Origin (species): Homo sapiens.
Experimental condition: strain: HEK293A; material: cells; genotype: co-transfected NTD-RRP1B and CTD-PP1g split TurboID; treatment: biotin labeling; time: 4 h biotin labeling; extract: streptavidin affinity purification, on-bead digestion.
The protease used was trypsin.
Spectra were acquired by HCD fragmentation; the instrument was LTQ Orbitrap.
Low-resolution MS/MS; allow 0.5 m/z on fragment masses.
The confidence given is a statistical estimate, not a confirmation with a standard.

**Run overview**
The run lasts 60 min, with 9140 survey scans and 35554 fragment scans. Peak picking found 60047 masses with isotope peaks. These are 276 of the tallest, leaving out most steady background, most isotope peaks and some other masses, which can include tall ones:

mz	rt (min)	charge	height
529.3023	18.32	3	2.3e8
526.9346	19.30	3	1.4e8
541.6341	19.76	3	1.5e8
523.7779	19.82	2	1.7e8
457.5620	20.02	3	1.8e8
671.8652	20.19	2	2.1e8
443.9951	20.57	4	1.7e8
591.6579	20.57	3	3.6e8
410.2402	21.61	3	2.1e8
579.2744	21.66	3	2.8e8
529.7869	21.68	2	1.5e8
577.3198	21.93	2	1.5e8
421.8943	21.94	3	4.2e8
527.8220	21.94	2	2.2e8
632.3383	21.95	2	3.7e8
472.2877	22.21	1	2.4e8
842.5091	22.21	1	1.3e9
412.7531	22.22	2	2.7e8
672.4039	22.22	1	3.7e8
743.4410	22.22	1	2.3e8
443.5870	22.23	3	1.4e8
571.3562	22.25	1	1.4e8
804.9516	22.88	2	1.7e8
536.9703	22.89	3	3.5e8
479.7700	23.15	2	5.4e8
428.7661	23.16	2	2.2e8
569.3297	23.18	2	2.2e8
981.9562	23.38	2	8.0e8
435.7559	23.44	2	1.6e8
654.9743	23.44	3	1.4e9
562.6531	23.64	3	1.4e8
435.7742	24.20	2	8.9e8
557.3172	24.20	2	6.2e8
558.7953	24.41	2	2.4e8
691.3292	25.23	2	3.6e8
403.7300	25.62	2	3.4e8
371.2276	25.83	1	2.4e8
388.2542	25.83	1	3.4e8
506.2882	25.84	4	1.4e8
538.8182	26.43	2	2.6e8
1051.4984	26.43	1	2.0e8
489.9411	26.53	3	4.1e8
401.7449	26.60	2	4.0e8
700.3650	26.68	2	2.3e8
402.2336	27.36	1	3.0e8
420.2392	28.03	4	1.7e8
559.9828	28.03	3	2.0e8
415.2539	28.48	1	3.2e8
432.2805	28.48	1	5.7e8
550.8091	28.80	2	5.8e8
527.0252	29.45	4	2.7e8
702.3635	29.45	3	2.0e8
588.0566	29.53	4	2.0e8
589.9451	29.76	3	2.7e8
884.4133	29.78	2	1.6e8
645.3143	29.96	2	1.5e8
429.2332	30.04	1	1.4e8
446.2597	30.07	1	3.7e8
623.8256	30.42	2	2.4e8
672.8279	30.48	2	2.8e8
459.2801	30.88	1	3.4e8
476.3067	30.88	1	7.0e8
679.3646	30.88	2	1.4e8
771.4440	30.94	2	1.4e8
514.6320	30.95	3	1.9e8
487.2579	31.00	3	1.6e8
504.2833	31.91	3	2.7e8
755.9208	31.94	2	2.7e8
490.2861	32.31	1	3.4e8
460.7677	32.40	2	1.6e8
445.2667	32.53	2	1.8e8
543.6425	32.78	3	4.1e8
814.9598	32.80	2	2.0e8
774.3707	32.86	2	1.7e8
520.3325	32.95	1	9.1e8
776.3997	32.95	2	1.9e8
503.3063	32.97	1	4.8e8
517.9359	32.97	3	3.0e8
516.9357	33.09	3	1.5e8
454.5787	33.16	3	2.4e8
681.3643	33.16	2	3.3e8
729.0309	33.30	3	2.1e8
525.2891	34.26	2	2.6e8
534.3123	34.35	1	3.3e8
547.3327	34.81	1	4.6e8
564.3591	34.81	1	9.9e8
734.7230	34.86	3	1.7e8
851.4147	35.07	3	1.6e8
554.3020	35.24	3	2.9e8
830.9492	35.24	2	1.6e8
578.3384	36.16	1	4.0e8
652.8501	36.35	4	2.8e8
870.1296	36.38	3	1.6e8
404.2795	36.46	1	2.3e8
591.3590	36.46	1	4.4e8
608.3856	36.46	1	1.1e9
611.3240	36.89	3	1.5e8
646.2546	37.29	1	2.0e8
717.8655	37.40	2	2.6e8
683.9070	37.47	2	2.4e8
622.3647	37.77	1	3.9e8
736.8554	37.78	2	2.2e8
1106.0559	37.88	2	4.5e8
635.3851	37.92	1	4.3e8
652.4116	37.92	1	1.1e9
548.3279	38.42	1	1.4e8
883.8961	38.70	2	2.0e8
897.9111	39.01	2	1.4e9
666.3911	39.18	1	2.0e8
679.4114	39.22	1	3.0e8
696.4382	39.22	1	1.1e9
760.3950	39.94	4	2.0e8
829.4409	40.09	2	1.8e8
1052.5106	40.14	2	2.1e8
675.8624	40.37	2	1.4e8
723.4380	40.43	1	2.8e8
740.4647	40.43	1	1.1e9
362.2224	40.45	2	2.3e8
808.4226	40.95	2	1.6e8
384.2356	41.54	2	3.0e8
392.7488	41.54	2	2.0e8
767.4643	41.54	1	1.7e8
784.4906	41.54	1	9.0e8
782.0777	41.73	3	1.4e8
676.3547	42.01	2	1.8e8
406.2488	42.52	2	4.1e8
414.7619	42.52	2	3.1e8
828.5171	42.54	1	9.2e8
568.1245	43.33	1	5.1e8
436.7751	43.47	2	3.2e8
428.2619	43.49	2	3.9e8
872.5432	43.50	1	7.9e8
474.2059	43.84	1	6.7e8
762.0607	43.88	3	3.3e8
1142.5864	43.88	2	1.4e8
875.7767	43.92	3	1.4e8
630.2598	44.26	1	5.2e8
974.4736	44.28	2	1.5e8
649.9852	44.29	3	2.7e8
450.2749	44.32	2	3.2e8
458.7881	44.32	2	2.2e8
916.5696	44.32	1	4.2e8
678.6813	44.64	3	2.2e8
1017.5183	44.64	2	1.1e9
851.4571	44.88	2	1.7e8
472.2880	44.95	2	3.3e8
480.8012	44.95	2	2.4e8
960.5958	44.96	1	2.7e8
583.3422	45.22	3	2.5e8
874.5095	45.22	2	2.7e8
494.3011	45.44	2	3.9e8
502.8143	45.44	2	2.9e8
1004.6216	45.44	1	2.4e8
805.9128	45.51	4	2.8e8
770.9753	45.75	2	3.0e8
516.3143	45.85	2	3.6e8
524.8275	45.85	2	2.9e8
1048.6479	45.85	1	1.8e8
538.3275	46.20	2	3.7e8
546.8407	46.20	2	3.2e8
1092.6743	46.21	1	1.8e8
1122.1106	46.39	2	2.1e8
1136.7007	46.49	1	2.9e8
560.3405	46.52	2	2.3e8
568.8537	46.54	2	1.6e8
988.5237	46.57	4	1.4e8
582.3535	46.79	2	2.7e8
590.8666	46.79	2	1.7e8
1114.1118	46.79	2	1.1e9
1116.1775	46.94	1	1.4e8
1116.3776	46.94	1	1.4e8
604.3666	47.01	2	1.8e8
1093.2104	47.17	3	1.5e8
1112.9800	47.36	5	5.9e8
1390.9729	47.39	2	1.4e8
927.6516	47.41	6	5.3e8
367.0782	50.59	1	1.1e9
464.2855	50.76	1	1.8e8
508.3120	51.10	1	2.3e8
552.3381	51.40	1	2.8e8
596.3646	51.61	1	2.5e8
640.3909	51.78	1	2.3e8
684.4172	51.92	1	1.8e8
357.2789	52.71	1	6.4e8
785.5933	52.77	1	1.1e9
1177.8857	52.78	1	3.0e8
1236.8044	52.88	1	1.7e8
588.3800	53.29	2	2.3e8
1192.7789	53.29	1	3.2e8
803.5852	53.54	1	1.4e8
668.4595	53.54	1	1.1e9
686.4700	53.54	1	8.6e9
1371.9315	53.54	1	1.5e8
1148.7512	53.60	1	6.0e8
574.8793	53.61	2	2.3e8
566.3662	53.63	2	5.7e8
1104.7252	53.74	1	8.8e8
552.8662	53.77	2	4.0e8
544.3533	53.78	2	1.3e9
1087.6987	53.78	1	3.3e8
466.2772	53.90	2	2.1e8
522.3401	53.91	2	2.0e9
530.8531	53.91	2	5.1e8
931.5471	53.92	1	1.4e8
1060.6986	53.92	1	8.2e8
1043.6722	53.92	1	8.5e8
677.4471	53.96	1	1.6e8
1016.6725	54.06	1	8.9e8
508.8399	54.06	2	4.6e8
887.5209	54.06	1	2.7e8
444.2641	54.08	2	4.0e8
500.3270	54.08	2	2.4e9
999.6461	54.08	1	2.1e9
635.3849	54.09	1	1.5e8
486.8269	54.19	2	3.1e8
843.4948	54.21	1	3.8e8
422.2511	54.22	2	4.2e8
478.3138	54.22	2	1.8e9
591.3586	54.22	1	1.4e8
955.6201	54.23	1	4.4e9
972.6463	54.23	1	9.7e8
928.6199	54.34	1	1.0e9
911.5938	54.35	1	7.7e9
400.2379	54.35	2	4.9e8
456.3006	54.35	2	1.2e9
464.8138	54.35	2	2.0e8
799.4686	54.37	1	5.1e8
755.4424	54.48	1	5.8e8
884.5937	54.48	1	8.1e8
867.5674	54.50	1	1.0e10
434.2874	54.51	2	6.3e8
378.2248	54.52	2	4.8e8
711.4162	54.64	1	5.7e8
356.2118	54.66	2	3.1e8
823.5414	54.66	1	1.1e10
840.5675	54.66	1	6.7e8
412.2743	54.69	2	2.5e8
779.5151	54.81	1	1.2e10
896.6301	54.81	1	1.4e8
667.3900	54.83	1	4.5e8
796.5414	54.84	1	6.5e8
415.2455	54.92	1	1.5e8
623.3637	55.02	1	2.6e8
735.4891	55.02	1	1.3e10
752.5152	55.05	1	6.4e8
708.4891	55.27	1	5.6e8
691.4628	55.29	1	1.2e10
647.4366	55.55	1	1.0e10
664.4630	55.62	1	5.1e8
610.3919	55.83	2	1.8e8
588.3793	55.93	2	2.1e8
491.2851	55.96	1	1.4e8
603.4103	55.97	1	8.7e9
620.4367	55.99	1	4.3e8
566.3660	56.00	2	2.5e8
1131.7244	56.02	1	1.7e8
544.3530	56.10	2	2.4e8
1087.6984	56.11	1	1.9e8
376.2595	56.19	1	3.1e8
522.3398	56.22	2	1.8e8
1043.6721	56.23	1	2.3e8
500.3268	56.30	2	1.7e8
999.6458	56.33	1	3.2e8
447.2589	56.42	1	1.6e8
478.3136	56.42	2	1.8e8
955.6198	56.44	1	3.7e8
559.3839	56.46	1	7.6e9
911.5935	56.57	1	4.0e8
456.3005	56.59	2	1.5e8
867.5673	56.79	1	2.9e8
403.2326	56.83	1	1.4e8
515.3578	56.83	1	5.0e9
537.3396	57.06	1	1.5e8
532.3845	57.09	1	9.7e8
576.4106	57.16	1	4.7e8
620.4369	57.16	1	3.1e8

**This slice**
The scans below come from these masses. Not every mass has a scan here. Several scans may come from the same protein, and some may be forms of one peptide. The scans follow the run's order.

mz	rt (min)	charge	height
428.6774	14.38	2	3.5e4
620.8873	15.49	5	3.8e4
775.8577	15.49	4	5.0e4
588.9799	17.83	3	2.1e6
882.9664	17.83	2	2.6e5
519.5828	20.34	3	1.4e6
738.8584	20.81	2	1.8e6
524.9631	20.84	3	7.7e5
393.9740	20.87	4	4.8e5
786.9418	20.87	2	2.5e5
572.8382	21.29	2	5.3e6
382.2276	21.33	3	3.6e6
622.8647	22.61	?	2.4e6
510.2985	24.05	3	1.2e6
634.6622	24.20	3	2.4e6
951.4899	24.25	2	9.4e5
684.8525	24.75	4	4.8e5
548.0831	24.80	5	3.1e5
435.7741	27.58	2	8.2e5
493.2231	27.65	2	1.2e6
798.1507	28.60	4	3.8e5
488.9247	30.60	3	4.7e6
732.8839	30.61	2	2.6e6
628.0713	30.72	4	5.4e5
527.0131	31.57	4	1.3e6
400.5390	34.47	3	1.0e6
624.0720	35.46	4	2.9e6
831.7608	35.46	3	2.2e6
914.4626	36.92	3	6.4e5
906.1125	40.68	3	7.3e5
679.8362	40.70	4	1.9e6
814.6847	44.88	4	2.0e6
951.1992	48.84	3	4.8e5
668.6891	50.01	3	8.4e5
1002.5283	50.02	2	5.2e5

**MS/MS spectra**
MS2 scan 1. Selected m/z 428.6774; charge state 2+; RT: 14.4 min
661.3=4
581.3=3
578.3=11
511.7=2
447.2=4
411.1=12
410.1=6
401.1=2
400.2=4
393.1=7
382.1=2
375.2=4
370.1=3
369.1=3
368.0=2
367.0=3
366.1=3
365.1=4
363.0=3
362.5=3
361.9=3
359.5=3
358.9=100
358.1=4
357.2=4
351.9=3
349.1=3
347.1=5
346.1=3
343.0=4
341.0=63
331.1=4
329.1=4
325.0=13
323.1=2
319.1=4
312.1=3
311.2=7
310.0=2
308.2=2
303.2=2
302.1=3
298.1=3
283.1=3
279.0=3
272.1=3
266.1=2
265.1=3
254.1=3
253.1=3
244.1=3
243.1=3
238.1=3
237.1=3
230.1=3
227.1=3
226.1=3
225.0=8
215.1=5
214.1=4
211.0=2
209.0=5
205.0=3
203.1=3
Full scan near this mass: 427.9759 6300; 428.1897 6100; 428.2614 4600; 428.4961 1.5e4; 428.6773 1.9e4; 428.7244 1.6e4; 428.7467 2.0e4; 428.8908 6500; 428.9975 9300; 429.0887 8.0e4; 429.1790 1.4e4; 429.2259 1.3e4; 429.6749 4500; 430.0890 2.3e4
Peaks accounted for: 319.1 -> y3 +SGR, 447.2 -> y4 +Q, 578.3 -> y5 +M, 279.0 -> b2 +MM[+15.9949], 410.1 -> b3 +M, 382.1 -> a3
Ranking:
#1 MM[+15.9949]MQSGR (15%)
#2 M[+15.9949]MMQSGR (10%)
The fragments leave the site open.

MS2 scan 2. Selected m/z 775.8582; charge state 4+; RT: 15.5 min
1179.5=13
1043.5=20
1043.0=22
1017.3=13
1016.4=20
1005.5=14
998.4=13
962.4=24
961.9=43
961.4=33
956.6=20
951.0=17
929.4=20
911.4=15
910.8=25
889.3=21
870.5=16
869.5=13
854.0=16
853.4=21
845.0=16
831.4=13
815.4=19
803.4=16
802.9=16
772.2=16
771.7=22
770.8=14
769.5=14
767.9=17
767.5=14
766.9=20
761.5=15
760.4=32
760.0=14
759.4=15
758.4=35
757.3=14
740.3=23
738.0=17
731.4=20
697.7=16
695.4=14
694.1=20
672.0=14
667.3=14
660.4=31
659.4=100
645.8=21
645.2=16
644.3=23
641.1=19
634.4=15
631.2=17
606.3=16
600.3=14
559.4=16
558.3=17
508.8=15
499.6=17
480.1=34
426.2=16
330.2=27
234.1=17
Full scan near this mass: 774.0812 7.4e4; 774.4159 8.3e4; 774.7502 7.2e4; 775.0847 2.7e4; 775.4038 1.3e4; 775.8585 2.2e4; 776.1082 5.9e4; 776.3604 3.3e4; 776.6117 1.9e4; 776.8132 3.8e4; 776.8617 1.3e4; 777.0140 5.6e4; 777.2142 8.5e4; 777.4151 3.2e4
Peaks accounted for: 234.1 -> y2 +SK, 659.4 -> y6, 330.2 -> y6(2+), 760.4 -> y7 +T, 831.4 -> y8 +A, 1005.5 -> y10 +SS, 802.9 -> y16(2+), 853.4 -> y17(2+) +T, 961.9 -> y19(2+) +TD, 1043.0 -> y20(2+) +Y, 600.3 -> b5, 758.4 -> b7 +GT, 815.4 -> b8 +G, 929.4 -> b9 +N, 1016.4 -> b10 +S, 508.8 -> b10(2+), 1179.5 -> b11 +Y, 869.5 -> b17(2+), 911.4 -> b9-H2O or y18(2+), 771.7 -> parent-H2O(4+), 660.4 -> y6+i, 761.5 -> y7+i, 1017.3 -> b10+i
Ranking:
#1 EGREQGTGNSYTDTSGPKETSSATPGRDSK (99%)

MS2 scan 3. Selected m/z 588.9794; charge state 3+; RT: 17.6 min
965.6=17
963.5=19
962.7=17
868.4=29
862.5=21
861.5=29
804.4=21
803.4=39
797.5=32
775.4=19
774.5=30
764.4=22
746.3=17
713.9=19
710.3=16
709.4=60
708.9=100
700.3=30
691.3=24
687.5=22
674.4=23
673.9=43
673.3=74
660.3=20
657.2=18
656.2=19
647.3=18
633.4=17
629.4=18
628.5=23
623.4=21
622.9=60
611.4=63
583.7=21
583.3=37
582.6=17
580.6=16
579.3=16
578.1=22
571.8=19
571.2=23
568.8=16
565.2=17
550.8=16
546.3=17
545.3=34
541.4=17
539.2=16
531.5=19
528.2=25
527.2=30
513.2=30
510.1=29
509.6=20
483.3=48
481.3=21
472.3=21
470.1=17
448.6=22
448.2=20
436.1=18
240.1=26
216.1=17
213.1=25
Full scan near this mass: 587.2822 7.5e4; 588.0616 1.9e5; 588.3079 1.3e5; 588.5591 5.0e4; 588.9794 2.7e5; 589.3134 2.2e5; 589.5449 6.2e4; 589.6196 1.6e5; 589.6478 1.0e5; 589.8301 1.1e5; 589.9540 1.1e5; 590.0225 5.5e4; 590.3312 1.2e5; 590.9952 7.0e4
Peaks accounted for: 472.3 -> y4, 687.5 -> y6 +SK, 774.5 -> y7 +S, 861.5 -> y8 +S, 545.3 -> b5, 803.4 -> b7 +EE, 647.3 -> b12(2+), 775.4 -> y7+i, 804.4 -> b7+i
Ranking:
#1 KGEETEETSSSKLLVK (99%)

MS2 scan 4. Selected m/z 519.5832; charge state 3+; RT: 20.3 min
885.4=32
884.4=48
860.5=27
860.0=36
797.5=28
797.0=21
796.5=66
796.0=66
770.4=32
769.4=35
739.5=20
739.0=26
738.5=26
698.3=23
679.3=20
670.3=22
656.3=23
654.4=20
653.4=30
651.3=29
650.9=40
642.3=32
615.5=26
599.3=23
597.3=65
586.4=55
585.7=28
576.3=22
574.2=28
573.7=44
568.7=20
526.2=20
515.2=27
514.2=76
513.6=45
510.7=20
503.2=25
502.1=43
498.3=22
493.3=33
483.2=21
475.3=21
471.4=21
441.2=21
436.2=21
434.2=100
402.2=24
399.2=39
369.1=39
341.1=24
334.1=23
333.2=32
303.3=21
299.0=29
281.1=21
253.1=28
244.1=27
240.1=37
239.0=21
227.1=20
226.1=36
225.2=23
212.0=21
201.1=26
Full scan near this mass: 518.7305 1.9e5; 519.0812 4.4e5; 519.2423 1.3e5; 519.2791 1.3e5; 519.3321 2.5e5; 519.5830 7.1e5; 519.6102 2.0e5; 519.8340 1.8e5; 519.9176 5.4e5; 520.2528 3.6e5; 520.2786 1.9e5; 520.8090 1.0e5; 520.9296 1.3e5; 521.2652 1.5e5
Peaks accounted for: 333.2 -> y3 +SAR, 434.2 -> y4 +T, 597.3 -> y5 +Y, 698.3 -> y6 +T, 769.4 -> y7 +A, 884.4 -> y8 +D, 585.7 -> y11(2+) +ASK, 679.3 -> y12(2+) +W, 201.1 -> b2 +EA, 369.1 -> b3-H2O, 656.3 -> b12(2+) or b6-NH3, 513.6 -> parent-H2O(3+), 885.4 -> y8+i
Ranking:
#1 EAWASKDATYTSAR (99%)

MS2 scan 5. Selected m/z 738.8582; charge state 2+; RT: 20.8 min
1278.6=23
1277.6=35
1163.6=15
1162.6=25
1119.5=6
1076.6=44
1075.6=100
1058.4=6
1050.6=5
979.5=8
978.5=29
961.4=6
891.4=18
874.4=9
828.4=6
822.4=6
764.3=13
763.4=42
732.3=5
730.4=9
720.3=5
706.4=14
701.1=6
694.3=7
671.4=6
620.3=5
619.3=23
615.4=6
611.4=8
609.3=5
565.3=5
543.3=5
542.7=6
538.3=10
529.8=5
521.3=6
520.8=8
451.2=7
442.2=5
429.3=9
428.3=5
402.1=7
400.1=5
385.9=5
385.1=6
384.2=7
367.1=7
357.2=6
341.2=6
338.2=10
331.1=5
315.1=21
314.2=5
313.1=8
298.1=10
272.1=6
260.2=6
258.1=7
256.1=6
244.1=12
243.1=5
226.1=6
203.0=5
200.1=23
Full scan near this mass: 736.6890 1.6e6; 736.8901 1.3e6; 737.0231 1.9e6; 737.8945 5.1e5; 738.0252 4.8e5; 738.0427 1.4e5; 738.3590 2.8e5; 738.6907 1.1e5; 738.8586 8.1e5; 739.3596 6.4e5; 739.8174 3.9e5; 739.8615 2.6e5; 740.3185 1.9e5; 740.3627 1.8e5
Peaks accounted for: 338.2 -> y2 +YR, 451.2 -> y3 +L, 619.3 -> y5 +PA, 706.4 -> y6 +S, 763.4 -> y7 +G, 891.4 -> y8 +Q, 978.5 -> y9 +S, 1075.6 -> y10 +P, 538.3 -> y10(2+), 1162.6 -> y11 +S, 1277.6 -> y12 +D, 200.1 -> b2 +AQ, 315.1 -> b3 +D, 402.1 -> b4 +S, 874.4 -> y8-NH3, 961.4 -> y9-NH3, 298.1 -> b3-NH3, 384.2 -> b4-H2O, 620.3 -> y5+i, 764.3 -> y7+i, 979.5 -> y9+i, 1076.6 -> y10+i, 1163.6 -> y11+i, 1278.6 -> y12+i
Ranking:
#1 AQDSPSQGSPALYR (99%)

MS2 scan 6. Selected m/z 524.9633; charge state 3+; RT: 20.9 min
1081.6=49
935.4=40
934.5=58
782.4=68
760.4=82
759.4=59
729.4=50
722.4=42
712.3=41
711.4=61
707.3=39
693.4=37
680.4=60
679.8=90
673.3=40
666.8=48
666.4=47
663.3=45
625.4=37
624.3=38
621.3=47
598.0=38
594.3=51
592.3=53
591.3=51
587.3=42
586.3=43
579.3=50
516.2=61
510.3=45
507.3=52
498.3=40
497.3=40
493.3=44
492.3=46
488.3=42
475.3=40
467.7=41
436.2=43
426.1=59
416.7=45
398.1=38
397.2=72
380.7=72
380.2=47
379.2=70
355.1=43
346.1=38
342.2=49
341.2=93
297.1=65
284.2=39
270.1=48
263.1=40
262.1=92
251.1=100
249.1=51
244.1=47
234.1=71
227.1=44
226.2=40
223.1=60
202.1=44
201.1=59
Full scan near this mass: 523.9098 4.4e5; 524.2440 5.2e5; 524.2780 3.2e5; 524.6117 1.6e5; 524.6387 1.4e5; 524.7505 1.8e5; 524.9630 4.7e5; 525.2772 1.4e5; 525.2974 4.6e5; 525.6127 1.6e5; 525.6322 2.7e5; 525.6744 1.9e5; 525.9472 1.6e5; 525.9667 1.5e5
Peaks accounted for: 234.1 -> y2 +SK, 397.2 -> y3 +Y, 510.3 -> y4 +I, 624.3 -> y5 +N, 711.4 -> y6 +S, 1081.6 -> y9 +LEK, 598.0 -> y10(2+) +L, 666.8 -> y11(2+) +H, 379.2 -> b3 +LQH, 492.3 -> b4 +L, 475.3 -> b8(2+)
Ranking:
#1 LQHLLEKSNIYSK (99%)

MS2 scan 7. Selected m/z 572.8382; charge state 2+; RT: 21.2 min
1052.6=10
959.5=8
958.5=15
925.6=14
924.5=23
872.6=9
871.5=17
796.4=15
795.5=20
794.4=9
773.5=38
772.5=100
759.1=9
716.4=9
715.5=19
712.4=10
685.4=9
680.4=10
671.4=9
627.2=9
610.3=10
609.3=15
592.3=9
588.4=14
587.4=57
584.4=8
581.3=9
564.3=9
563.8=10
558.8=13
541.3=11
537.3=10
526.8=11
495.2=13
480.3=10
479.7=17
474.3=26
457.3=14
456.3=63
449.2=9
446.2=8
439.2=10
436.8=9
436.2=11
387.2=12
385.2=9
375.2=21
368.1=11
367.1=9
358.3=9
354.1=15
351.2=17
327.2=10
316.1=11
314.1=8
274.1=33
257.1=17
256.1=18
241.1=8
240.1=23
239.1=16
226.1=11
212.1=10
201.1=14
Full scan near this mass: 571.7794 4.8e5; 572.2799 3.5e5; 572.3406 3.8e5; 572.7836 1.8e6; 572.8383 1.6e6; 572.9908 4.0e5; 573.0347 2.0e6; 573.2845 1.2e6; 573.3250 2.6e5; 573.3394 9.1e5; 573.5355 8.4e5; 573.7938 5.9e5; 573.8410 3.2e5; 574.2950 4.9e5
Peaks accounted for: 375.2 -> y3 +TVR, 474.3 -> y4 +V, 587.4 -> y5 +L, 715.5 -> y6 +K, 772.5 -> y7 +G, 958.5 -> y9 +SV, 537.3 -> y10(2+) +D, 274.1 -> b3 +ADS, 671.4 -> b7, 456.3 -> y4-H2O, 256.1 -> b3-H2O, 541.3 -> b6-NH3, 358.3 -> y6(2+) or y3-NH3, 436.2 -> y8(2+) or b9(2+), 871.5 -> b9 or y8, 563.8 -> parent-H2O(2+), 588.4 -> y5+i, 716.4 -> y6+i, 773.5 -> y7+i, 959.5 -> y9+i
Ranking:
#1 ADSVGKLVTVR (99%)

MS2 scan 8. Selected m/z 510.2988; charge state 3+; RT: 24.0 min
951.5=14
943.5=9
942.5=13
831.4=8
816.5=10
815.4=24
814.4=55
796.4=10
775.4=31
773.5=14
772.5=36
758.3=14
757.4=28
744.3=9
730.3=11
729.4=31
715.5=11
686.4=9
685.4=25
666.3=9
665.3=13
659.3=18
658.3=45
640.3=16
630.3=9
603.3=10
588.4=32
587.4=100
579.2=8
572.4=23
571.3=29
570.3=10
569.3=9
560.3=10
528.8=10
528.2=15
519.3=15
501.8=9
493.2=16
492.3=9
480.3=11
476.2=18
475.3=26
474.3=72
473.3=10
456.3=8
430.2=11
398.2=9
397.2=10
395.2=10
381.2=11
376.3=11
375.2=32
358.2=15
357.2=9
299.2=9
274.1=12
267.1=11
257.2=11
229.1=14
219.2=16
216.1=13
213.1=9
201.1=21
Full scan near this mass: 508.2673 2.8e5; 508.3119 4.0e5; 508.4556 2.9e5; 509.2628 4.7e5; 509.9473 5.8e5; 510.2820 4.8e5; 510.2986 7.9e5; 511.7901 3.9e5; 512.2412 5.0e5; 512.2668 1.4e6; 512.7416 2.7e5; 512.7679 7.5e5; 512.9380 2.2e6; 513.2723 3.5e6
Against scan 7, this peptide measures about 384.21 Da heavier. The peaks in common include that scan's y3, y4, y5, y6 and y7. Moved by the same mass: that scan's b3 to 658.3 (b6 here).
Peaks accounted for: 274.1 -> y2 +VR, 375.2 -> y3 +T, 474.3 -> y4 +V, 587.4 -> y5 +L, 715.5 -> y6 +K, 772.5 -> y7 +G, 229.1 -> b2 +EV, 456.3 -> b4 +RA, 571.3 -> b5 +D, 658.3 -> b6 +S, 757.4 -> b7 +V, 814.4 -> b8 +G, 942.5 -> b9 +K, 257.2 -> y2-NH3, 640.3 -> b6-H2O, 796.4 -> b8-H2O, 201.1 -> a2, 630.3 -> a6, 357.2 -> a3 or y3-H2O, 358.2 -> y3-NH3 or y6(2+), 528.2 -> b10(2+) or y10-H2O(2+), 376.3 -> y3+i, 475.3 -> y4+i, 588.4 -> y5+i, 659.3 -> b6+i, 758.3 -> b7+i, 773.5 -> y7+i, 815.4 -> b8+i, 943.5 -> b9+i
Ranking:
#1 EVRADSVGKLVTVR (99%)

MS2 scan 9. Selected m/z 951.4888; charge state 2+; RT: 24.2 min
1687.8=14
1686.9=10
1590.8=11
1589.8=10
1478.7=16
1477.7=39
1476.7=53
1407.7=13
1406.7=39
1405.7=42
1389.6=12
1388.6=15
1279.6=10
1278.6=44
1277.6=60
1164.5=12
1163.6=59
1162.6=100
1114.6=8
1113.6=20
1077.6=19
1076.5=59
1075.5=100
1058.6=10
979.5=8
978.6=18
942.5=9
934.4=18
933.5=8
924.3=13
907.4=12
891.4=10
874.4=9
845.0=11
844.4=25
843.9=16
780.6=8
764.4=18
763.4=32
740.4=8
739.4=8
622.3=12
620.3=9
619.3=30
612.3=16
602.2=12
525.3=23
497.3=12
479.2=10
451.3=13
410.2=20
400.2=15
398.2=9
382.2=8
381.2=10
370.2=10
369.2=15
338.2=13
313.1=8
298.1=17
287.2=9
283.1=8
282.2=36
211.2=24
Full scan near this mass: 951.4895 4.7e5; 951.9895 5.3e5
Relative to scan 5, the neutral mass is about 425.26 Da heavier. Recurring here: that scan's y3, y5, y7, y8, y9, y10, y11 and y12. Shifted by that mass: that scan's b3 to 740.4 (b7 here).
Peaks accounted for: 338.2 -> y2 +YR, 451.3 -> y3 +L, 619.3 -> y5 +PA, 763.4 -> y7 +GS, 891.4 -> y8 +Q, 978.6 -> y9 +S, 1075.5 -> y10 +P, 1162.6 -> y11 +S, 1277.6 -> y12 +D, 1405.7 -> y13 +Q, 1476.7 -> y14 +A, 1589.8 -> y15 +L, 1686.9 -> y16 +P, 843.9 -> y16(2+), 313.1 -> b3 +KSP, 497.3 -> b5 +LA, 740.4 -> b7 +QD, 924.3 -> b9 +SP, 874.4 -> y8-NH3, 1058.6 -> y10-NH3, 1388.6 -> y13-NH3, 479.2 -> b5-H2O, 907.4 -> b9-NH3, 398.2 -> a4, 942.5 -> parent-H2O(2+), 620.3 -> y5+i, 764.4 -> y7+i, 979.5 -> y9+i, 1076.5 -> y10+i, 1163.6 -> y11+i, 1278.6 -> y12+i, 1389.6 -> y13-NH3+i, 1406.7 -> y13+i, 1477.7 -> y14+i, 1590.8 -> y15+i
Ranking:
#1 KSPLAQDSPSQGSPALYR (99%)

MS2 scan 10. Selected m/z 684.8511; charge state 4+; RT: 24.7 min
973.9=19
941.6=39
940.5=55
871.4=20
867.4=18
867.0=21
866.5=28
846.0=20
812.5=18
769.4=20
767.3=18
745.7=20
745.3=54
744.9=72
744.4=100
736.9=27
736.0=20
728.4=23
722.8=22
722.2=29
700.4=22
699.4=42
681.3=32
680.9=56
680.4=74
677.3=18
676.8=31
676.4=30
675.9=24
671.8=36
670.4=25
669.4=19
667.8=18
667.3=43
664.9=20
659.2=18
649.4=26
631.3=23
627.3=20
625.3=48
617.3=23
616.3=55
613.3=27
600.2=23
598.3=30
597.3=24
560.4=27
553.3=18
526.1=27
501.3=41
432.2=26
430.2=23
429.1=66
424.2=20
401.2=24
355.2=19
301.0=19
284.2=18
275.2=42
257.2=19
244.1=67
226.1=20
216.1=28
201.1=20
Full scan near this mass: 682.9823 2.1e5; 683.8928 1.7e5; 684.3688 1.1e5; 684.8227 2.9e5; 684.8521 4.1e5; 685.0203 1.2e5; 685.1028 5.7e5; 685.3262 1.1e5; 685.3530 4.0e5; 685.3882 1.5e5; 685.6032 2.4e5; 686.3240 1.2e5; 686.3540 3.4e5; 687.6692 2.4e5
Peaks accounted for: 275.2 -> y2 +KK, 616.3 -> y5 +PED, 744.4 -> y6 +K, 744.9 -> y13(2+), 866.5 -> y15(2+) +GW, 973.9 -> y18(2+) +GSA, 201.1 -> b2 +SI, 424.2 -> b8(2+), 625.3 -> b12(2+), 257.2 -> y2-H2O, 617.3 -> y5+i
Ranking:
#1 SINEKFAGSAGWEGTESLKKPEDKK (90%)

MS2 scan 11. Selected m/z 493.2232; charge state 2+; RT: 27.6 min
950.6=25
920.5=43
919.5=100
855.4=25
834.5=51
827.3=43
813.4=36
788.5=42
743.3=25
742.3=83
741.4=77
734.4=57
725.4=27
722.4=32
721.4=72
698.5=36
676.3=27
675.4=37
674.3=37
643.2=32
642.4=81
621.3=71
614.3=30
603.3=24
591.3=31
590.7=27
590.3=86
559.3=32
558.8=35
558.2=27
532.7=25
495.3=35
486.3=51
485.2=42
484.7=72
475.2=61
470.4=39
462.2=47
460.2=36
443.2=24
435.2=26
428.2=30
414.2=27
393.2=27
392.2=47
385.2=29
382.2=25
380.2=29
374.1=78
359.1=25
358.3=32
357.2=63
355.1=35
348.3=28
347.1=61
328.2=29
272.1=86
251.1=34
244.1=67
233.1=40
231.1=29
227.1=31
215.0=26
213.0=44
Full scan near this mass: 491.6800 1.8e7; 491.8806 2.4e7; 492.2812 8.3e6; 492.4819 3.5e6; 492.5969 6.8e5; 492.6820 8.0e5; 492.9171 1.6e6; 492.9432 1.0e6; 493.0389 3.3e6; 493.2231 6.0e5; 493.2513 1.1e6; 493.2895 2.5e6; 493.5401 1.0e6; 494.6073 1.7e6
Peaks accounted for: nothing assigned
Ranking: unknown

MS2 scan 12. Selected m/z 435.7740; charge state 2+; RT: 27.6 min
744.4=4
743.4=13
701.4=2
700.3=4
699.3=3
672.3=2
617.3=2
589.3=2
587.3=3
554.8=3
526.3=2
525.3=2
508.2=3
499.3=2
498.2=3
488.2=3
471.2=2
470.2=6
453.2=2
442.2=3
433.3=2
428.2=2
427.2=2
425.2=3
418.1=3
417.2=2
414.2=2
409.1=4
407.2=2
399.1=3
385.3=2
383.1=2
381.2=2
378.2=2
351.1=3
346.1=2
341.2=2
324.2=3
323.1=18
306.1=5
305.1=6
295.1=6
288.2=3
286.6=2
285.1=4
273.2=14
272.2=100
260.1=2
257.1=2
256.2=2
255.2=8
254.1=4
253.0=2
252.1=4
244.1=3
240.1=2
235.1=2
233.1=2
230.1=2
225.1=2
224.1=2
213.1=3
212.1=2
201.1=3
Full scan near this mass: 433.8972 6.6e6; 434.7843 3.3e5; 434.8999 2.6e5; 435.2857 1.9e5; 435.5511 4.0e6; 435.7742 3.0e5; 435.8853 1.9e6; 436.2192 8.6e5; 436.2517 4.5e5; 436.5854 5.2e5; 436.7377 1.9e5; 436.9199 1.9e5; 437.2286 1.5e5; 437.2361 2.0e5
Peaks accounted for: nothing assigned
Ranking: no peptide assigned

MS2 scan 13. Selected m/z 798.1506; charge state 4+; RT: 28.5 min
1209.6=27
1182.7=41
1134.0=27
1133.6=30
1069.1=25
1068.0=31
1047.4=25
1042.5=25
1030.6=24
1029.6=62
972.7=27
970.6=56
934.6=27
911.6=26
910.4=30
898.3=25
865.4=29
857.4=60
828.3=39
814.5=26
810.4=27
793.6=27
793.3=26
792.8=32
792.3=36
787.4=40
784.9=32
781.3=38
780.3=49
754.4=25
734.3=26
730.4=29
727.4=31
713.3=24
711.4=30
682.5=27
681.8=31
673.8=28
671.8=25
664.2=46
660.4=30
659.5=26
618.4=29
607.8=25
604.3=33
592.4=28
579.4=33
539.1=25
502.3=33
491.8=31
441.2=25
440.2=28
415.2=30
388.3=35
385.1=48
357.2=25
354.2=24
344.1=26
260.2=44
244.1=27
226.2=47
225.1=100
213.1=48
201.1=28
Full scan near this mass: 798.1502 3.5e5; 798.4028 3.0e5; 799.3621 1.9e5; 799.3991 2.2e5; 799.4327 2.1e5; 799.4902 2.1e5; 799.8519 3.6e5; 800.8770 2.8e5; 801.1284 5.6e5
Peaks accounted for: 260.2 -> y2 +IK, 502.3 -> y4 +EL, 972.7 -> y9, 1029.6 -> y10 +G, 579.4 -> y11(2+) +K, 225.1 -> b2 +HS, 388.3 -> b3 +Y, 664.2 -> b5 +FE, 792.3 -> b6 +K, 673.8 -> b11(2+), 1030.6 -> y10+i
Ranking:
#1 HSYFEKPKVDDEPMDVDKGPGSTKELIK (90%)

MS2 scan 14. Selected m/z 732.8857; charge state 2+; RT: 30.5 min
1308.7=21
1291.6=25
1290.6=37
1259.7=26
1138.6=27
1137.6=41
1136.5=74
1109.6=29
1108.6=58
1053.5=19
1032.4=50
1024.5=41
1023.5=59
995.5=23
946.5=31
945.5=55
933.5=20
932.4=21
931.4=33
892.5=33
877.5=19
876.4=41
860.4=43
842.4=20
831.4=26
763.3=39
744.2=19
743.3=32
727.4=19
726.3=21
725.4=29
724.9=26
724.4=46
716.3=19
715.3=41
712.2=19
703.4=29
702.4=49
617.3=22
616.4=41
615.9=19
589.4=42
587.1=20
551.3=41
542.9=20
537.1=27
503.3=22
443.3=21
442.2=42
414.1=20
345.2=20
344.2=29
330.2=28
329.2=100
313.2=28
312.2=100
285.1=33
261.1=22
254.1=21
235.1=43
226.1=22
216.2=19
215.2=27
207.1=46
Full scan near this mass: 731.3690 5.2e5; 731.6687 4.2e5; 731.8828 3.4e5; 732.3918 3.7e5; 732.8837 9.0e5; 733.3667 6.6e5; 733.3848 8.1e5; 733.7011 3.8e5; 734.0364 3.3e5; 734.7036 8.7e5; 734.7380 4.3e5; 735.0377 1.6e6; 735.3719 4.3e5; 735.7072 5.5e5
Peaks accounted for: 329.2 -> y3 +PGR, 442.2 -> y4 +L, 589.4 -> y5 +F, 702.4 -> y6 +L, 831.4 -> y7 +E, 945.5 -> y8 +N, 551.3 -> y9(2+) +R, 615.9 -> y10(2+) +E, 235.1 -> b2 +AY, 763.3 -> b6, 876.4 -> b7 +L, 1023.5 -> b8 +F, 1136.5 -> b9 +L, 1290.6 -> b11 +PG, 215.2 -> y2-NH3, 503.3 -> b4-NH3, 207.1 -> a2, 703.4 -> y6+i, 877.5 -> b7+i, 946.5 -> y8+i, 1024.5 -> b8+i, 1137.6 -> b9+i, 1291.6 -> b11+i
Ranking:
#1 AYERNELFLPGR (99%)

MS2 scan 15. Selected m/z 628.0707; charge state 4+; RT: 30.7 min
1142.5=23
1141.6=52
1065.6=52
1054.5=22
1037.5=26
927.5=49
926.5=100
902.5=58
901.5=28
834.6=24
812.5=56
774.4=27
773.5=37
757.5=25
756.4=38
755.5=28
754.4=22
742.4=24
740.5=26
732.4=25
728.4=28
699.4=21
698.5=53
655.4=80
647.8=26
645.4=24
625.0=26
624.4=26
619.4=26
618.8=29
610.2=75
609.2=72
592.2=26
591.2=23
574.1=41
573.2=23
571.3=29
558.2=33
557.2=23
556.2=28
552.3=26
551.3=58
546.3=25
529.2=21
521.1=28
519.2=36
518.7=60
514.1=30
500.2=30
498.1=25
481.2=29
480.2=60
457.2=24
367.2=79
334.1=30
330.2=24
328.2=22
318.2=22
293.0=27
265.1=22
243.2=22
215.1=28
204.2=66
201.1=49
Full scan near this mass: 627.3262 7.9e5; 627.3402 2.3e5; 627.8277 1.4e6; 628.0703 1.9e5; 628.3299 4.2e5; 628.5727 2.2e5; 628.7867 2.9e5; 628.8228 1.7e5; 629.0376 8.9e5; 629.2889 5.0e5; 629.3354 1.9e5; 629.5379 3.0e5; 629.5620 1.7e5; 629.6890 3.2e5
Peaks accounted for: 457.2 -> y4, 558.2 -> y5 +T, 655.4 -> y6 +P, 328.2 -> y6(2+), 742.4 -> y7 +S, 728.4 -> y13(2+), 215.1 -> b2 +TI, 1054.5 -> b10, 592.2 -> b11(2+) +K, 1037.5 -> b10-NH3, 754.4 -> b14-H2O(2+), 529.2 -> b5-H2O or y14(3+)
Ranking:
#1 TIANM[+15.9949]FGSSEKETIELSPTGRPK (90%)

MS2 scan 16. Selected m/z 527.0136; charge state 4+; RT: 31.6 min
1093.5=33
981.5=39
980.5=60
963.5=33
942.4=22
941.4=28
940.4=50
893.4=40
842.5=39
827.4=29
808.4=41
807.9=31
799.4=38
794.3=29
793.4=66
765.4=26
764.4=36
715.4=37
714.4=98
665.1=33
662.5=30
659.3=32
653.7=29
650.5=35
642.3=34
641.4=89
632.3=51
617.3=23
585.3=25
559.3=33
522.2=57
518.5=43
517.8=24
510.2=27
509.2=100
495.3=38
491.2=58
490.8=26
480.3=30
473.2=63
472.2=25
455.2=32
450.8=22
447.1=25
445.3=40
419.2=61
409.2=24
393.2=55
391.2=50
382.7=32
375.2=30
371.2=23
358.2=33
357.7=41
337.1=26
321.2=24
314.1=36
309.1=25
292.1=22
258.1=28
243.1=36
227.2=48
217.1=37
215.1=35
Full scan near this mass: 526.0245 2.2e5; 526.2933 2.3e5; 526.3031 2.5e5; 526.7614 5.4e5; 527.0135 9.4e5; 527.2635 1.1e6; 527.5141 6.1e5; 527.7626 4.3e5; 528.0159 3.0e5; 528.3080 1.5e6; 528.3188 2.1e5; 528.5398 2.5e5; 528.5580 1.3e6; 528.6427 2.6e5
Peaks accounted for: nothing assigned
Ranking: unidentified

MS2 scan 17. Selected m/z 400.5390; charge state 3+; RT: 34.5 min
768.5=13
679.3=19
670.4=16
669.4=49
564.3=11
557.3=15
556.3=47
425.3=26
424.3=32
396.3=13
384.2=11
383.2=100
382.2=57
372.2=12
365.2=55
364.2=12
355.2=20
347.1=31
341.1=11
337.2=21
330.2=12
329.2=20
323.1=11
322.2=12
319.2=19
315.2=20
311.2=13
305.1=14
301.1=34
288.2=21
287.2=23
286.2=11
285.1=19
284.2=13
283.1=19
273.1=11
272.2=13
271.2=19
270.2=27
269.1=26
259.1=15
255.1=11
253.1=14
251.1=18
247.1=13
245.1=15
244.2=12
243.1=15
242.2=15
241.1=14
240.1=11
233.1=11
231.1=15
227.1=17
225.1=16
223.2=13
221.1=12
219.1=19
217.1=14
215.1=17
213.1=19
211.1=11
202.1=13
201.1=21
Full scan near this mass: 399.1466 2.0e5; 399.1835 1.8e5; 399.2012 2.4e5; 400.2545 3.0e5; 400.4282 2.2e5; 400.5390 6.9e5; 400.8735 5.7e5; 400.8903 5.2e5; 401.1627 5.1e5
Peaks accounted for: 556.3 -> y4, 669.4 -> y5 +L, 768.5 -> y6 +V, 247.1 -> b2 +MD, 219.1 -> a2, 557.3 -> y4+i, 670.4 -> y5+i
Ranking:
#1 MDANVLMHLR (80%)

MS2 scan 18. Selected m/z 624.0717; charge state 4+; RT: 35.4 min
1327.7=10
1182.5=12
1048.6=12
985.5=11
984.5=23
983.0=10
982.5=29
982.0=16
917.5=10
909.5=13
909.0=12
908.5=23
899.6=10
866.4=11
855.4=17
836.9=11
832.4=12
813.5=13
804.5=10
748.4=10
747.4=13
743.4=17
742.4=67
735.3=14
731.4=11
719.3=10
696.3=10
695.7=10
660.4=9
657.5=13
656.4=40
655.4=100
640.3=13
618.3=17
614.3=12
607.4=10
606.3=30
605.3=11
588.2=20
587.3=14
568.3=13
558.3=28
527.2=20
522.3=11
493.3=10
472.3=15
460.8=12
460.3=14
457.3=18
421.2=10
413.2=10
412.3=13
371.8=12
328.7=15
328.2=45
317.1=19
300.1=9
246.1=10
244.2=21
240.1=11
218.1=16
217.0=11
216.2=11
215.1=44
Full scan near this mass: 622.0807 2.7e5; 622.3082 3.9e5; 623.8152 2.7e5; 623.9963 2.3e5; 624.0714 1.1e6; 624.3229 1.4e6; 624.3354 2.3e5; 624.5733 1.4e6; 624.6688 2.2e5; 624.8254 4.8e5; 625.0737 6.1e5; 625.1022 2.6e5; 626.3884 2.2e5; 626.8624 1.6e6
Compared with scan 15, this peptide measures about 16.00 Da lighter. The peaks in common include scan 15's b2, y4, y5, y6, y6(2+) and y7.
Peaks accounted for: 244.2 -> y2 +PK, 457.3 -> y4 +GR, 558.3 -> y5 +T, 655.4 -> y6 +P, 328.2 -> y6(2+), 742.4 -> y7 +S, 371.8 -> y7(2+), 855.4 -> y8 +L, 984.5 -> y9 +E, 1327.7 -> y12 +ETI, 836.9 -> y15(2+) +SEK, 587.3 -> y16(3+) +S, 908.5 -> y17(2+) +G, 606.3 -> y17(3+), 982.0 -> y18(2+) +F, 215.1 -> b2 +TI, 735.3 -> b7, 899.6 -> y17-H2O(2+), 660.4 -> b6-H2O, 656.4 -> y6+i, 743.4 -> y7+i, 985.5 -> y9+i
Ranking:
#1 TIANMFGSSEKETIELSPTGRPK (99%)

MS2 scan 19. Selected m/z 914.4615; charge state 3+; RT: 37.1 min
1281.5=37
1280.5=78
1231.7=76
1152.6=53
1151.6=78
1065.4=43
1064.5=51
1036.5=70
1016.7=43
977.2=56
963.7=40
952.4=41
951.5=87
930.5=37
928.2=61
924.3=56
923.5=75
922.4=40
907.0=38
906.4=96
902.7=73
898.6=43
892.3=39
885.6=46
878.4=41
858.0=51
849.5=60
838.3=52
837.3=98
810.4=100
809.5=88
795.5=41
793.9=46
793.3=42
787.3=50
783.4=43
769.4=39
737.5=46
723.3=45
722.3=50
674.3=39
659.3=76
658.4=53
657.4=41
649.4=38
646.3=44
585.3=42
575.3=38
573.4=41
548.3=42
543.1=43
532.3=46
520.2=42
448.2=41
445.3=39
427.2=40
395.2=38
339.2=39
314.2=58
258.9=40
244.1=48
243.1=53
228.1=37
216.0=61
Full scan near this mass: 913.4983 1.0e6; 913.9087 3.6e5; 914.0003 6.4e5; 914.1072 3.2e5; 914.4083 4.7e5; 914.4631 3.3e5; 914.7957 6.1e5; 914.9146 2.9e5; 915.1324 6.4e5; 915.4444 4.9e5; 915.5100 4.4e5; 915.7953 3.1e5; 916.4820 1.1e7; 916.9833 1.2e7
Peaks accounted for: 445.3 -> y4, 532.3 -> y5 +S, 1016.7 -> y9, 1231.7 -> y11 +SK, 674.3 -> b6, 837.3 -> b7 +Y, 951.5 -> b8 +N, 1064.5 -> b9 +I, 1280.5 -> b11 +SE, 928.2 -> b16(2+), 838.3 -> b7+i, 952.4 -> b8+i, 1065.4 -> b9+i, 1281.5 -> b11+i
Ranking:
#1 GREDESYNISEVMSKEEILSVAKK (90%)

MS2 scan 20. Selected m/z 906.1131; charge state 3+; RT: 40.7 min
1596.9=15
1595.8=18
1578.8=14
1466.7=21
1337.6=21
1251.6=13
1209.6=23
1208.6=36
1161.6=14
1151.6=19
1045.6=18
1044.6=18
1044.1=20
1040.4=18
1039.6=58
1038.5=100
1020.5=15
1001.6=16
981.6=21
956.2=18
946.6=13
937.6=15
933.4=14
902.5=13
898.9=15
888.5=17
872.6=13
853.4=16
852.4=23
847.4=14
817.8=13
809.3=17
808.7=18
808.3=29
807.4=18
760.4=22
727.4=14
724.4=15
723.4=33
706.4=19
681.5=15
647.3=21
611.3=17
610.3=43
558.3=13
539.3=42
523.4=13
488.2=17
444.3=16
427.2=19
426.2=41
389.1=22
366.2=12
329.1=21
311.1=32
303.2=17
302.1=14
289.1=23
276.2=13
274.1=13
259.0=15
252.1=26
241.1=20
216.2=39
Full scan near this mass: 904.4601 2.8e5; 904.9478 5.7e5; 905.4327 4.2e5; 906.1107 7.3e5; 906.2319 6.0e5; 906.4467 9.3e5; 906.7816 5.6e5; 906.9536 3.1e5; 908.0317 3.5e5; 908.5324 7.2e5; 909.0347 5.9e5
Peaks accounted for: 289.1 -> y2 +NR, 426.2 -> y3 +H, 539.3 -> y4 +I, 610.3 -> y5 +A, 723.4 -> y6 +L, 852.4 -> y7 +E, 981.6 -> y8 +E, 1038.5 -> y9 +G, 1151.6 -> y10 +I, 1208.6 -> y11 +G, 1337.6 -> y12 +E, 1466.7 -> y13 +E, 1595.8 -> y14 +E, 1044.1 -> y18(2+), 216.2 -> b2 +SK, 329.1 -> b3 +L, 444.3 -> b4 +D, 933.4 -> b16(2+), 706.4 -> y6-NH3, 1020.5 -> y9-H2O, 311.1 -> b3-H2O, 681.5 -> b11-H2O(2+), 611.3 -> y5+i, 724.4 -> y6+i, 853.4 -> y7+i, 1039.6 -> y9+i, 1209.6 -> y11+i, 1596.9 -> y14+i
Ranking:
#1 SKLDWESFKEEEGIGEELAIHNR (99%)

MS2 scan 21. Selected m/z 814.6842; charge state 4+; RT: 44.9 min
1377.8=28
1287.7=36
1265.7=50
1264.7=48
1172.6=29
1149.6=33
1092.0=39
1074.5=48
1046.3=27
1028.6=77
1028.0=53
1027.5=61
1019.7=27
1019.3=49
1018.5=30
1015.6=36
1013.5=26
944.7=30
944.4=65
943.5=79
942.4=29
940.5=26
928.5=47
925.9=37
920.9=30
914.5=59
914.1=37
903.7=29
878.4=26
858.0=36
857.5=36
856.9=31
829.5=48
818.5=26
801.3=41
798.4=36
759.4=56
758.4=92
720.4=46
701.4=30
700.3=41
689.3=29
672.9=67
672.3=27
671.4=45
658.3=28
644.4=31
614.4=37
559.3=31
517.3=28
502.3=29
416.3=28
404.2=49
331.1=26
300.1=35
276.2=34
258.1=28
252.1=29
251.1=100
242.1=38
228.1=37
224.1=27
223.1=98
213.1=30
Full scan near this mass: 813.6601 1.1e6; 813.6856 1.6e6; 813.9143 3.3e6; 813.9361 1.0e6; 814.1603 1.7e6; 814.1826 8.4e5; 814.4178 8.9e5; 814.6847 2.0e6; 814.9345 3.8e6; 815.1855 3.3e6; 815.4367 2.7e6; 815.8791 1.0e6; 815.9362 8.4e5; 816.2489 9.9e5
Peaks accounted for: 276.2 -> y2 +EK, 404.2 -> y3 +K, 517.3 -> y4 +I, 614.4 -> y5 +P, 671.4 -> y6 +G, 758.4 -> y7 +S, 829.5 -> y8 +A, 943.5 -> y9 +N, 1074.5 -> y10 +M, 213.1 -> b2 +VI, 300.1 -> b3 +S, 658.3 -> b6 +DKD, 1013.5 -> b9 +LEL, 856.9 -> b15(2+), 1027.5 -> b18(2+) +LID, 1092.0 -> b19(2+) +Q, 258.1 -> y2-H2O, 1018.5 -> b18-H2O(2+), 759.4 -> y7+i
Ranking:
#1 VISDKDLELLLDRSDLIDQMNASGPIKEK (99%)

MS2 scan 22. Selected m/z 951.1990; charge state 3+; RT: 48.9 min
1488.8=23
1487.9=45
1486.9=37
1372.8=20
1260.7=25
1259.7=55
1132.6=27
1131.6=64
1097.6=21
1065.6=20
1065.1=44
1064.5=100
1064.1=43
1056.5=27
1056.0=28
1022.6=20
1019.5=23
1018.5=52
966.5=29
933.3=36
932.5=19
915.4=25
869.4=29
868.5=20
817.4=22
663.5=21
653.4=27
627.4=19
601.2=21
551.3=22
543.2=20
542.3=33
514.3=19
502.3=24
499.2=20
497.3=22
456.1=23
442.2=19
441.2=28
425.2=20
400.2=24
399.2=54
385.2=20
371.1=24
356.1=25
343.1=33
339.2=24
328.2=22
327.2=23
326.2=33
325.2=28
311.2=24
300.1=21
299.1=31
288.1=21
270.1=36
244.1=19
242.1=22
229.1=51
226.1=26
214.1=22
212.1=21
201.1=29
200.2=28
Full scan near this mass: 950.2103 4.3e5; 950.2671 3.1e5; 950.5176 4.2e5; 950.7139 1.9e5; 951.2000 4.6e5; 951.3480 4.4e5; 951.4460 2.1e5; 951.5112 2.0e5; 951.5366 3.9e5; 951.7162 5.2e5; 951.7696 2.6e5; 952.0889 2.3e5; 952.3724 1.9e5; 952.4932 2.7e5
Peaks accounted for: 288.1 -> y2 +LR, 663.5 -> y5 +MML, 1018.5 -> y8 +QNI, 1131.6 -> y9 +L, 1259.7 -> y10 +K, 1372.8 -> y11 +L, 1486.9 -> y12 +N, 966.5 -> y16(2+), 1064.5 -> y18(2+) +PV, 270.1 -> b3 +AVV, 399.2 -> b4 +E, 514.3 -> y4-H2O, 242.1 -> a3, 1022.6 -> a10, 1019.5 -> y8+i, 1132.6 -> y9+i, 1260.7 -> y10+i
Ranking:
#1 AVVEVNIPVESEVNLKLQNIMMLLR (99%)

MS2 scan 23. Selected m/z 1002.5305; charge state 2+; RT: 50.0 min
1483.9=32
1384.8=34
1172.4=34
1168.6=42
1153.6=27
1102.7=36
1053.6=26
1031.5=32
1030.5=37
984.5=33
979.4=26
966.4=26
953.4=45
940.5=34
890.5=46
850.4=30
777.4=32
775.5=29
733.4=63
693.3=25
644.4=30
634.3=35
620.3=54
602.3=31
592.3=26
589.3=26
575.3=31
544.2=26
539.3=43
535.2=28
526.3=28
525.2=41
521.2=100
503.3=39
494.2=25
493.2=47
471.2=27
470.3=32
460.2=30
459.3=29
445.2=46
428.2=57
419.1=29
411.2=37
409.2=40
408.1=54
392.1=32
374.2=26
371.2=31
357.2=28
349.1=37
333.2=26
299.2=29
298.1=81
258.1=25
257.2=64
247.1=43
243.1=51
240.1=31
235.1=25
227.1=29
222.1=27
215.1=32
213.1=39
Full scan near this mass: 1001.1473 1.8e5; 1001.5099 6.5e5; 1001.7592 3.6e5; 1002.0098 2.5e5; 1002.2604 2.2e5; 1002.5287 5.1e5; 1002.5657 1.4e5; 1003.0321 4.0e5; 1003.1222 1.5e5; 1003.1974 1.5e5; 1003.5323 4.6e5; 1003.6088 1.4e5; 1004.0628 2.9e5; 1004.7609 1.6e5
Peaks accounted for: 411.2 -> y3 +KYT, 539.3 -> y4 +K, 1172.4 -> y9, 1384.8 -> y11 +LV, 693.3 -> y11(2+), 1483.9 -> y12 +V, 374.2 -> b5, 521.2 -> b6 +F, 620.3 -> b7 +V, 733.4 -> b8 +L, 357.2 -> b5-NH3, 503.3 -> b6-H2O, 602.3 -> b7-H2O, 493.2 -> a6, 592.3 -> a7
Ranking:
#1 GMGGAFVLVLYDEIKKYT (90%)

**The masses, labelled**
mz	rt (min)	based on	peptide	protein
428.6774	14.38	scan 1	MM[+15.9949]MQSGR (only a guess)	SLC25A5 (or a close relative), if the peptide is right
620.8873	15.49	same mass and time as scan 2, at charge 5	EGREQGTGNSYTDTSGPKETSSATPGRDSK	AFF4
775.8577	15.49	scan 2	EGREQGTGNSYTDTSGPKETSSATPGRDSK	AFF4
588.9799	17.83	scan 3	KGEETEETSSSKLLVK	CFDP1
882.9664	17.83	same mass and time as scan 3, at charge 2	KGEETEETSSSKLLVK	CFDP1
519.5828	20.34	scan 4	EAWASKDATYTSAR	MCM7
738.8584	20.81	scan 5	AQDSPSQGSPALYR	CDCA2
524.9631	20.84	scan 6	LQHLLEKSNIYSK	HELLS
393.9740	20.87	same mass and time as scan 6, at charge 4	LQHLLEKSNIYSK	HELLS
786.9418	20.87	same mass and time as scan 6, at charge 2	LQHLLEKSNIYSK	HELLS
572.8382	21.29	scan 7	ADSVGKLVTVR	MCM7
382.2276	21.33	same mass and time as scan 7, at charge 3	ADSVGKLVTVR	MCM7
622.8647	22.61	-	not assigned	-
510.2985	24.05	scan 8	EVRADSVGKLVTVR	MCM7
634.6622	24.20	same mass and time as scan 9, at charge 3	KSPLAQDSPSQGSPALYR	CDCA2
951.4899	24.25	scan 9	KSPLAQDSPSQGSPALYR	CDCA2
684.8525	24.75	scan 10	SINEKFAGSAGWEGTESLKKPEDKK	IK
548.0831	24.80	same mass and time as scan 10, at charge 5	SINEKFAGSAGWEGTESLKKPEDKK	IK
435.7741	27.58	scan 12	not assigned	-
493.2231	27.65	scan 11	not assigned	-
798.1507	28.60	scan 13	HSYFEKPKVDDEPMDVDKGPGSTKELIK	IK
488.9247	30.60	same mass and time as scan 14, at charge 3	AYERNELFLPGR	IK
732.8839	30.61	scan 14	AYERNELFLPGR	IK
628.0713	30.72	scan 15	TIANM[+15.9949]FGSSEKETIELSPTGRPK	HELLS
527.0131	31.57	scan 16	not assigned	-
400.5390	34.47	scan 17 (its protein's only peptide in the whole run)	MDANVLMHLR (uncertain)	TRMT1L, if the peptide is right (rests on one peptide)
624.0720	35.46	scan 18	TIANMFGSSEKETIELSPTGRPK	HELLS
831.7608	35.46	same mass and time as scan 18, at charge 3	TIANMFGSSEKETIELSPTGRPK	HELLS
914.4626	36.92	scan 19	GREDESYNISEVMSKEEILSVAKK	HELLS
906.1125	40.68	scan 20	SKLDWESFKEEEGIGEELAIHNR	CFDP1
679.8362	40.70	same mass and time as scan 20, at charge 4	SKLDWESFKEEEGIGEELAIHNR	CFDP1
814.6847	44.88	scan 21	VISDKDLELLLDRSDLIDQMNASGPIKEK	HELLS
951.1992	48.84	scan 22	AVVEVNIPVESEVNLKLQNIMMLLR	HELLS
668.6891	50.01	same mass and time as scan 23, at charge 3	GMGGAFVLVLYDEIKKYT	SLC25A5
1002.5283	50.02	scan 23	GMGGAFVLVLYDEIKKYT	SLC25A5

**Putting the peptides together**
- Scans 3 and 20: 2 peptides of Craniofacial development protein 1 (CFDP1, Q9UEE9). These scans cover residues 135-150 and 244-266 of its 299 residues.
- Scans 4, 7 and 8: 3 peptides of DNA replication licensing factor MCM7 (MCM7, P33993). These scans cover residues 151-164 and 591-604 of its 719 residues.
- Scans 5 and 9: 2 peptides of Cell division cycle-associated protein 2 (CDCA2, Q69YH5). These scans cover residues 119-136 of its 1023 residues.
- Scans 6, 15, 18, 19, 21 and 22: 5 peptides of Lymphoid-specific helicase (HELLS, Q9NRZ9). These scans cover residues 68-80, 130-153, 487-509, 544-568 and 791-819 of its 838 residues.
- Scans 10, 13 and 14: 3 peptides of Protein Red (IK, Q13123). These scans cover residues 225-236 and 381-433 of its 557 residues.